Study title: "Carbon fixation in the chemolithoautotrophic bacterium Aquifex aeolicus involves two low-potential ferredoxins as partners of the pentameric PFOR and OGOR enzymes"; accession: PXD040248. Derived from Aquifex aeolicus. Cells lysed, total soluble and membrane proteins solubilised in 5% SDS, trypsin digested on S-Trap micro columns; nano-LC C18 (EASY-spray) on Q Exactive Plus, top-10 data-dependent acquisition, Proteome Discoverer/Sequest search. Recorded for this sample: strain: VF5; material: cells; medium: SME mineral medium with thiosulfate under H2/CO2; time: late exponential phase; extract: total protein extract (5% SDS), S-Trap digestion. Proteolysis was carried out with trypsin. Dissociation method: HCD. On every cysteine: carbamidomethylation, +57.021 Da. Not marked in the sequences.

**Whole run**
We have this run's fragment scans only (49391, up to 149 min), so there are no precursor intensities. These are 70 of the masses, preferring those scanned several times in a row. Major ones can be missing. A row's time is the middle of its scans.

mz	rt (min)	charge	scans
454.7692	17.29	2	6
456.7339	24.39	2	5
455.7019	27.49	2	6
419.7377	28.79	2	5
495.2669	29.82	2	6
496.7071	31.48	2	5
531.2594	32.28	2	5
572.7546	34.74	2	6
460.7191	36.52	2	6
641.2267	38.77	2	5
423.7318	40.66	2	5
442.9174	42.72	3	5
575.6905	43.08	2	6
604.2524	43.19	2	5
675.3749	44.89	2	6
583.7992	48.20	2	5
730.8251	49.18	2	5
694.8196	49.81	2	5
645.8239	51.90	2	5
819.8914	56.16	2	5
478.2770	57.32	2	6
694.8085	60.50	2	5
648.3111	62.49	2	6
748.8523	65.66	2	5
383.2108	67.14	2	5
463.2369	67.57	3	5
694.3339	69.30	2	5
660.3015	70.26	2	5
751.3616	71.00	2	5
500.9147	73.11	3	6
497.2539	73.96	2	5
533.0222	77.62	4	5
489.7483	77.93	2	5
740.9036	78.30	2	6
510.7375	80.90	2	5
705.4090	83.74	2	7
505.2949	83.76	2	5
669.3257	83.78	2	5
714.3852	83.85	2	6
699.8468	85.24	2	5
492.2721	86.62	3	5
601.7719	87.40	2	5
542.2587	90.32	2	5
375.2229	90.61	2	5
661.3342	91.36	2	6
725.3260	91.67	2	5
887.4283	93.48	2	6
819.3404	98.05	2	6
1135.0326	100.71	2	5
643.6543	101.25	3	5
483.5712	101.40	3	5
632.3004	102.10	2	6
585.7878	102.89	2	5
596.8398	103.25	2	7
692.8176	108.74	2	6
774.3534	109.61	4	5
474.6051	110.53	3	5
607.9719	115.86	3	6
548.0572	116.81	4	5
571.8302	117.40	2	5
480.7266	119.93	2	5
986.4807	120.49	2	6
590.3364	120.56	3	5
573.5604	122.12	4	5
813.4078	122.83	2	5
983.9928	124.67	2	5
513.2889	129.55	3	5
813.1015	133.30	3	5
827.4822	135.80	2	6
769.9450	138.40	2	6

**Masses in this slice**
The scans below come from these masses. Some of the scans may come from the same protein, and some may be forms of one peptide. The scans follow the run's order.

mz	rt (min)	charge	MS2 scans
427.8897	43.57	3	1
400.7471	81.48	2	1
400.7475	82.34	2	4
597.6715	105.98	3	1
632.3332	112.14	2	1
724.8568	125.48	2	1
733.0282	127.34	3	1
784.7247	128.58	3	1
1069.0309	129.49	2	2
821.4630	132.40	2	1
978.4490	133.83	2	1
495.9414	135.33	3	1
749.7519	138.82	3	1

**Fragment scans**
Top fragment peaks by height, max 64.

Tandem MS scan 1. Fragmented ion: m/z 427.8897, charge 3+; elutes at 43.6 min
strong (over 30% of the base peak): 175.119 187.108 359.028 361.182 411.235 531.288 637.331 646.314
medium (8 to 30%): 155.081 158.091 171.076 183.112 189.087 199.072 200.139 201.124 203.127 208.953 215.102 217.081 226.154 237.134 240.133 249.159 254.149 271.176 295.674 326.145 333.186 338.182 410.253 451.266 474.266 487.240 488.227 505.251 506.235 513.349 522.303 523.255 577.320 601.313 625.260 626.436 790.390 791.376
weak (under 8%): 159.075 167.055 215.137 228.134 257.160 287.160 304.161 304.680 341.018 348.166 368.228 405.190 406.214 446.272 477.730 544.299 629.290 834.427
Putative peptide: no peptide assigned

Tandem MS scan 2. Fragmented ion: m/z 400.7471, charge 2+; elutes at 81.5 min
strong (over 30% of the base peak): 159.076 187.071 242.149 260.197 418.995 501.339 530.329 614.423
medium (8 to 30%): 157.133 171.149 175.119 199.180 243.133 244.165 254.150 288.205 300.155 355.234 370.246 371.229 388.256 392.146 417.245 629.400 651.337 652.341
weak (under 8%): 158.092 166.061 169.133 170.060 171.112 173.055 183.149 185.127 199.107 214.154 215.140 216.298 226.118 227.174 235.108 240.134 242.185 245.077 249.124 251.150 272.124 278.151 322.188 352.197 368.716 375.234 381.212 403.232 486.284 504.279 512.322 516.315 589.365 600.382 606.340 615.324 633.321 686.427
Putative peptide: ADIIQIK
Assignment confidence: 45%
Next best: ADIIIQK (prob. 15%); none of these (prob. 40%)
The peaks leave doubt about the order of one residue pair.
Annotated peaks (top candidate):
159.08,a2
187.07,b2
199.18,internal II-CO
214.15,internal IQ-CO
227.17,internal II
242.15,internal IQ
242.19,y2-H2O
260.20,y2
300.16,b3
355.23,internal IIQ
370.25,y3-H2O
371.23,y3-NH3
388.26,y3
501.34,y4
614.42,y5

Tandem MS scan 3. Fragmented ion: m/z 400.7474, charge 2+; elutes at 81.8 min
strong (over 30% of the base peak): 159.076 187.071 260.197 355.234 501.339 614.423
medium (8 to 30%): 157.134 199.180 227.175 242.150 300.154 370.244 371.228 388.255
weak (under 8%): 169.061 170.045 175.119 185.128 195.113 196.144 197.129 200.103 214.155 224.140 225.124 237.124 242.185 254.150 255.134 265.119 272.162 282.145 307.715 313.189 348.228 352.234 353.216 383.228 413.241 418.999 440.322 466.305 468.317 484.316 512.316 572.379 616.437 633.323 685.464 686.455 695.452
Putative peptide: ADIIQIK
Assignment confidence: 50%
Next best: ADIIIQK (prob. 5%); none of these (prob. 45%)
The peaks leave doubt about the order of one residue pair.
Annotated peaks (top candidate):
159.08,a2
169.06,b2-H2O
187.07,b2
199.18,internal II-CO
214.16,internal IQ-CO
227.18,internal II
242.15,internal IQ
242.19,y2-H2O
260.20,y2
272.16,a3
282.15,b3-H2O
300.15,b3
307.72,y5++
355.23,internal IIQ
370.24,y3-H2O
371.23,y3-NH3
388.26,y3
413.24,b4
468.32,internal IIQI
484.32,y4-NH3
501.34,y4
614.42,y5

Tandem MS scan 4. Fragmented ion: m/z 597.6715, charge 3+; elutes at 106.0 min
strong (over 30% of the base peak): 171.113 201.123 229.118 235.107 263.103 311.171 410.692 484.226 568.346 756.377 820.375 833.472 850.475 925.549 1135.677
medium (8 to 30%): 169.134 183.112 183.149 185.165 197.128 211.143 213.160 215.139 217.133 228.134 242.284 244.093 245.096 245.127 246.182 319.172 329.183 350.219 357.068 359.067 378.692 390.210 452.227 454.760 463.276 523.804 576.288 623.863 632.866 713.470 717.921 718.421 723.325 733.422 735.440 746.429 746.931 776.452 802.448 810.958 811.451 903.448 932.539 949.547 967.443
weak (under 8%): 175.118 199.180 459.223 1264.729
Putative peptide: GLEGGIEPLPDRPTLVK
Assignment confidence: 99%
Protein: Uncharacterized protein aq_209 (aq_209, O66585)
Annotated peaks:
171.11,b2
228.13,internal GGI
244.09,internal EGG
246.18,y2
454.76,y8-NH3++
463.28,y8++
568.35,y10++
623.86,y11-H2O++
632.87,y11++
713.47,y6
717.92,y13++
718.42,y13++ iso1
746.43,y14++
746.93,y14++ iso1
802.45,y15-NH3++
810.96,y15++
925.55,y8
1135.68,y10
1264.73,y11

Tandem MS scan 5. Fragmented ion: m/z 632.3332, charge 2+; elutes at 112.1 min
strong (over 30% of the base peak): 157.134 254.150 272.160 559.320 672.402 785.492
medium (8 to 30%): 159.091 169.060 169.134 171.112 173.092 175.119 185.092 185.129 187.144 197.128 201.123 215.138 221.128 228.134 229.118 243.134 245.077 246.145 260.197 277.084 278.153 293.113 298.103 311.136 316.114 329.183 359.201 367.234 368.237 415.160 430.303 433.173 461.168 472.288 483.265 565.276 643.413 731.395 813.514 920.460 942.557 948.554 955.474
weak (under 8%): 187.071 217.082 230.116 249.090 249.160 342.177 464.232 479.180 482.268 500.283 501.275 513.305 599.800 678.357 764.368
Putative peptide: EGEYILSLPSR
Assignment confidence: 99%
Protein: Uncharacterized protein aq_1348 (aq_1348, O67363)
Annotated peaks:
169.06,b2-H2O
175.12,y1
187.07,b2
298.10,b3-H2O
316.11,b3
342.18,y3-NH3
359.20,y3
461.17,b4-H2O
472.29,y4
479.18,b4
559.32,y5
672.40,y6
785.49,y7
948.55,y8

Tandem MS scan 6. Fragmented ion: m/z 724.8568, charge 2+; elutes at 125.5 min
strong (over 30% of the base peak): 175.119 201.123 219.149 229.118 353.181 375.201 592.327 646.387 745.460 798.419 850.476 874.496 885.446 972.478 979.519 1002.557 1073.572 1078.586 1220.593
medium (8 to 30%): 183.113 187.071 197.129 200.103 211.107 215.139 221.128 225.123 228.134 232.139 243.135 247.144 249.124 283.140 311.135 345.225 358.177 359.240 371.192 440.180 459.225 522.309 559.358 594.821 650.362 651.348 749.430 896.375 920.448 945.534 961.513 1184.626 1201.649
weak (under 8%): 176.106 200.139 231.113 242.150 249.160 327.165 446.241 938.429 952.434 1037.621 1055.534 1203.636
Putative peptide: EVFTSSFEYAIR
Assignment confidence: 99%
Protein: ABC transporter (HlyB subfamily) (abcT5, O67184)
Annotated peaks:
175.12,y1
201.12,a2
211.11,b2-H2O
229.12,b2
358.18,b3-H2O
359.24,y3
440.18,internal FEY
459.23,b4-H2O
522.31,y4
651.35,y5
798.42,y6
885.45,y7
972.48,y8
1220.59,y10
Looks chimeric with: FVQAGAEVSTLLGR, charge 2, m/z 724.40; its peaks: y2 232.14, b2 247.14, y3 345.23, b3 375.20, b4 446.24, y5 559.36, y6 646.39, y7 745.46, y8 874.50, y9 945.53, y10 1002.56, y12 1201.65

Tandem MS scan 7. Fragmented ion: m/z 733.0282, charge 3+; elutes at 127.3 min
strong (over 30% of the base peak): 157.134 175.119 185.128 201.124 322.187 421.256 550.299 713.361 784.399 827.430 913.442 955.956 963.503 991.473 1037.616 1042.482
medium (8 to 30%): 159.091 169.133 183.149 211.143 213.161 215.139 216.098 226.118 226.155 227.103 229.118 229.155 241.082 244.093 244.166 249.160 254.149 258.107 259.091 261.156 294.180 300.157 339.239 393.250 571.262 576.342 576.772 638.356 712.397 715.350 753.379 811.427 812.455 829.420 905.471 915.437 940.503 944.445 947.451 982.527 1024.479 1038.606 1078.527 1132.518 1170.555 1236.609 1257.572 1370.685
Putative peptide: LKDNLQDLSQEEAYEVFR
Assignment confidence: 99%
Protein: Uncharacterized protein aq_209 (aq_209, O66585)
Annotated peaks:
175.12,y1
201.12,internal LS
216.10,internal SQ
229.12,internal DL
241.08,internal EE-H2O
244.09,internal QD
258.11,internal QE
259.09,internal EE
322.19,y2
421.26,y3
550.30,y4
576.77,y9-H2O++
712.40,b6
713.36,y5
784.40,y6
827.43,b7
913.44,y7
940.50,b8
1024.48,y8-H2O
1042.48,y8
1170.56,y9
1257.57,y10

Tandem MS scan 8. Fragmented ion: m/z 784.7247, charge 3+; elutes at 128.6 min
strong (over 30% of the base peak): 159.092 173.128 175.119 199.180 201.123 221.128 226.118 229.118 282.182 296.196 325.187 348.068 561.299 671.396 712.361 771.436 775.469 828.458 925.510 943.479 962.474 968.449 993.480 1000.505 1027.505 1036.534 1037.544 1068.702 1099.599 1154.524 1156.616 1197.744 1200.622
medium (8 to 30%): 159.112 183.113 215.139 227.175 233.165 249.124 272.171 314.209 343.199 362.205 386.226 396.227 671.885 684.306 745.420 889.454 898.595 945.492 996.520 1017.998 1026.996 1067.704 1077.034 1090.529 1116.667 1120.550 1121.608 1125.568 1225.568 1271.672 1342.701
Putative peptide: no confident match

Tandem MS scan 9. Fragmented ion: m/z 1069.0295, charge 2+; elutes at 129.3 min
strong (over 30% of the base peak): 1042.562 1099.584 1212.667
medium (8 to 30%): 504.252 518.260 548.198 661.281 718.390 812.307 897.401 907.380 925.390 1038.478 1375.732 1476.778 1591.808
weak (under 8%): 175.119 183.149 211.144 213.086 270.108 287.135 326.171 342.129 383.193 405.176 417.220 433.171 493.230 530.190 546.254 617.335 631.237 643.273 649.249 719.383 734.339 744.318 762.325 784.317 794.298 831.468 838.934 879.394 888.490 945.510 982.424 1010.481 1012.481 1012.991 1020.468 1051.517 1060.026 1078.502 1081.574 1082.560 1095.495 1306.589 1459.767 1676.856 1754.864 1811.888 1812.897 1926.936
Putative peptide: LPDGYDTYIGPGGITLSGGQR
Assignment confidence: 99%
Protein: ABC transporter (HlyB subfamily) (abcT5, O67184)
Annotated peaks:
175.12,y1
183.15,a2
211.14,b2
213.09,internal PD
270.11,internal PDG
326.17,b3
383.19,b4
417.22,y4
433.17,internal PDGY
493.23,internal DTYI
504.25,y5
518.26,a5
546.25,b5
548.20,internal PDGYD
617.34,y6
643.27,b6-H2O
649.25,internal PDGYDT
661.28,b6
718.39,y7
734.34,a7
744.32,b7-H2O
762.33,b7
831.47,y8
888.49,y9
897.40,a8
907.38,b8-H2O
925.39,b8
945.51,y10
1010.48,a9
1012.48,y20++
1012.99,y20++ iso1
1020.47,b9-H2O
1038.48,b9
1042.56,y11
1060.03,precursor-H2O++
1081.57,y12-H2O
1082.56,y12-NH3
1095.50,b10
1099.58,y12
1212.67,y13
1306.59,b13
1375.73,y14
1476.78,y15
1591.81,y16
1754.86,y17
1811.89,y18
1812.90,y18 iso1

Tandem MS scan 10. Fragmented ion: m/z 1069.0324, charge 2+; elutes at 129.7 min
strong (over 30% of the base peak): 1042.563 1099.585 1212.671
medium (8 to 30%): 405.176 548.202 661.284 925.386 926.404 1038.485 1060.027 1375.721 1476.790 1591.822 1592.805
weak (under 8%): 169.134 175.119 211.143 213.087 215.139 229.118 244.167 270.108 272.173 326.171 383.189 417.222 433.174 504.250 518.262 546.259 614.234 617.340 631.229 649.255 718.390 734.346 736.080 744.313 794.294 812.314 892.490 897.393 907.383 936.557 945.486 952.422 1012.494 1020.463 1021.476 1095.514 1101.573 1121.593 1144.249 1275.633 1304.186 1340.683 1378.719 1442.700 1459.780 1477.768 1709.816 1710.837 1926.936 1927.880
Same precursor as scan 9 and at about the same time. The peaks in common include that scan's y7, y11, y12, y13, y14, y15, y16 and y20++.
Putative peptide: LPDGYDTYIGPGGITLSGGQR
Assignment confidence: 99%
Protein: ABC transporter (HlyB subfamily) (abcT5, O67184)
Annotated peaks:
175.12,y1
211.14,b2
213.09,internal PD
215.14,internal IT
270.11,internal PDG
326.17,b3
383.19,b4
417.22,y4
433.17,internal PDGY
504.25,y5
518.26,a5
546.26,b5
548.20,internal PDGYD
617.34,y6
661.28,b6
718.39,y7
744.31,b7-H2O
907.38,b8-H2O
925.39,b8
1012.49,y20++
1020.46,b9-H2O
1038.49,b9
1042.56,y11
1060.03,precursor-H2O++
1095.51,b10
1099.59,y12
1212.67,y13
1375.72,y14
1459.78,y15-NH3
1476.79,y15
1591.82,y16
1926.94,y19

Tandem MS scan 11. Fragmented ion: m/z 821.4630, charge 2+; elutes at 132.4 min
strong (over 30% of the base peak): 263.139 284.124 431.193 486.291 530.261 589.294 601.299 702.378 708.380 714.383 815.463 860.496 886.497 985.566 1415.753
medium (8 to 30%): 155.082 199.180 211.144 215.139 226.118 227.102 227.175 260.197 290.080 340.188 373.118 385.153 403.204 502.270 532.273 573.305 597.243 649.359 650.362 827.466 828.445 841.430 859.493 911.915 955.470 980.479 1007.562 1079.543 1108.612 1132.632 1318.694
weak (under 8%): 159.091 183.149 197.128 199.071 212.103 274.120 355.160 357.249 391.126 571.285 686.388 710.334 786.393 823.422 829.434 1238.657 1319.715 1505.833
Putative peptide: ILPGEFVAIIGPSGSGK
Assignment confidence: 99%
Protein: ABC transporter (HlyB subfamily) (abcT5, O67184)
Annotated peaks:
155.08,internal PG
183.15,internal LP-CO
199.18,a2
211.14,internal LP
227.18,b2
284.12,internal PGE
431.19,internal PGEF
530.26,internal PGEFV
532.27,y6
571.29,y7-H2O
589.29,y7
601.30,internal PGEFVA
702.38,y8
708.38,y15++
815.46,y9
827.47,b8
886.50,y10
985.57,y11
1132.63,y12
1318.69,y14
1415.75,y15

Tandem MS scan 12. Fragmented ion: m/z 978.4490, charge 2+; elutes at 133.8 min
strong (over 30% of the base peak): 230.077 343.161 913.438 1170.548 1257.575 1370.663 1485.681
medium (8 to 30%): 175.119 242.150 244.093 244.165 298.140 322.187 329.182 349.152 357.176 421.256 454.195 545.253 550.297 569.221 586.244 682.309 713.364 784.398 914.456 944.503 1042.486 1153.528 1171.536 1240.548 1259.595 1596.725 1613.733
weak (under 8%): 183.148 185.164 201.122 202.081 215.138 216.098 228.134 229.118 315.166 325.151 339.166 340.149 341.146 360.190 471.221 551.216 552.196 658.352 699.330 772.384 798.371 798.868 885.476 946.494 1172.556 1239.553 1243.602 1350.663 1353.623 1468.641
Compared with scan 7, the neutral mass is about 241.18 Da lighter. Shared peaks include scan 7's y3, y4, y5, y6, y7, y8, y9 and y10. Moved by the same mass: that scan's b6 to 471.22 (b4 here), b7 to 586.24 (b5 here), b8 to 699.33 (b6 here).
Putative peptide: DNLQDLSQEEAYEVFR
Assignment confidence: 99%
Protein: Uncharacterized protein aq_209 (aq_209, O66585)
Annotated peaks:
175.12,y1
201.12,internal LS
202.08,a2
216.10,internal SQ
228.13,internal NL
229.12,internal DL
230.08,b2
242.15,internal LQ
244.09,internal QD
315.17,a3
322.19,y2
325.15,b3-H2O
329.18,internal LSQ
343.16,b3
357.18,internal LQD
421.26,y3
454.20,b4-NH3
471.22,b4
550.30,y4
569.22,b5-NH3
586.24,b5
682.31,b6-NH3
699.33,b6
713.36,y5
784.40,y6
798.37,y13-H2O++
798.87,y13-NH3++
913.44,y7
1042.49,y8
1153.53,y9-NH3
1170.55,y9
1239.55,y10-H2O
1240.55,y10-NH3
1257.58,y10
1353.62,y11-NH3
1370.66,y11
1468.64,y12-NH3
1485.68,y12
1596.73,y13-NH3
1613.73,y13

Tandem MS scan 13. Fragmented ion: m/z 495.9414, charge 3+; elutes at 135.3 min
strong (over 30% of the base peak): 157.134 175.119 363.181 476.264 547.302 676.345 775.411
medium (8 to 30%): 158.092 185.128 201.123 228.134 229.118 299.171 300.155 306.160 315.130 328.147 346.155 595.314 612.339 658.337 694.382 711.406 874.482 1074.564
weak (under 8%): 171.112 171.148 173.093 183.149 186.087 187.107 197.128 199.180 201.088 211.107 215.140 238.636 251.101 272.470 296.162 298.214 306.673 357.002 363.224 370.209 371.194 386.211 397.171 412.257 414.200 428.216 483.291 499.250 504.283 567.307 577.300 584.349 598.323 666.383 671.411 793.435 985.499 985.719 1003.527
Putative peptide: ALLNAEVVEALGMR
Assignment confidence: 99%
Protein: ABC transporter (HlyB subfamily) (abcT5, O67184)
Annotated peaks:
157.13,a2
158.09,y1-NH3
171.11,internal LG
173.09,internal AE-CO
175.12,y1
185.13,b2
186.09,internal NA
201.09,internal AE
201.12,internal EV-CO
211.11,internal EV-H2O
228.13,internal LN
229.12,internal EV
238.64,y4++
298.21,b3
299.17,internal LNA
300.16,internal AEV
306.16,y2
315.13,internal NAE
346.16,y3-NH3
363.18,y3
371.19,internal EALG
412.26,b4
414.20,internal NAEV
428.22,internal LNAE
476.26,y4
483.29,b5
547.30,y5
595.31,b6-NH3
612.34,b6
658.34,y6-H2O
676.35,y6
694.38,b7-NH3
711.41,b7
775.41,y7
874.48,y8
1003.53,y9
1074.56,y10

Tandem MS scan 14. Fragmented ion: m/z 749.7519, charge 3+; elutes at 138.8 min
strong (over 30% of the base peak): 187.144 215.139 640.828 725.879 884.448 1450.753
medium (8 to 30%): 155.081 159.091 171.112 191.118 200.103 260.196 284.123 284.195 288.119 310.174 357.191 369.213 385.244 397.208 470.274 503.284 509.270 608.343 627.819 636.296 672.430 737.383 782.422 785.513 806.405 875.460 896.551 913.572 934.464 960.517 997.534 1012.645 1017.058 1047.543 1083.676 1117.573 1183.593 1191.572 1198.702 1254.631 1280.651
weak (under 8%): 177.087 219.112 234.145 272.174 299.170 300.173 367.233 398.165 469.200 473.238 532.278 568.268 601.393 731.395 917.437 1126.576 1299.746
Putative peptide: TILGIWLPVHGTVEIDGADLK
Assignment confidence: 99%
Protein: ABC transporter (HlyB subfamily) (abcT5, O67184)
Annotated peaks:
159.09,Imm-W
171.11,internal LG
187.14,a2
215.14,b2
260.20,y2
284.20,internal ILG
357.19,y7-H2O++
367.23,b4-H2O
385.24,b4
470.27,internal LGIW
503.28,y5
627.82,y12++
725.88,y14++
731.40,y7
782.42,y15++
875.46,y16++
960.52,y18++
1017.06,y19++
1117.57,y11
1254.63,y12
1450.75,y14

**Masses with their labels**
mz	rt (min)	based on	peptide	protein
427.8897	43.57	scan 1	no label	-
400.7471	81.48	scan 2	ADIIQIK (only a guess)	-
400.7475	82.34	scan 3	ADIIQIK (only a guess)	-
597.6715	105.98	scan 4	GLEGGIEPLPDRPTLVK	aq_209
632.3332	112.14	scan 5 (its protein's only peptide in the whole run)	EGEYILSLPSR	aq_1348 (rests on one peptide)
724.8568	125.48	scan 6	EVFTSSFEYAIR	abcT5
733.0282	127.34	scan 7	LKDNLQDLSQEEAYEVFR	aq_209
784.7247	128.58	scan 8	no label	-
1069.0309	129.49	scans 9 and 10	LPDGYDTYIGPGGITLSGGQR	abcT5
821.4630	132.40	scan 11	ILPGEFVAIIGPSGSGK	abcT5
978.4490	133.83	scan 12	DNLQDLSQEEAYEVFR	aq_209
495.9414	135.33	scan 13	ALLNAEVVEALGMR	abcT5
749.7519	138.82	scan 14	TILGIWLPVHGTVEIDGADLK	abcT5

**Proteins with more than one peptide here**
- Scans 4, 7 and 12: 3 peptides of Uncharacterized protein aq_209 (aq_209, O66585). These scans cover residues 14-31 and 213-229 of its 309 residues.
- Scans 6, 9, 10, 11, 13 and 14: 5 peptides of ABC transporter (HlyB subfamily) (abcT5, O67184). These scans cover residues 98-109, 200-213, 356-372, 378-398 and 454-474 of its 564 residues.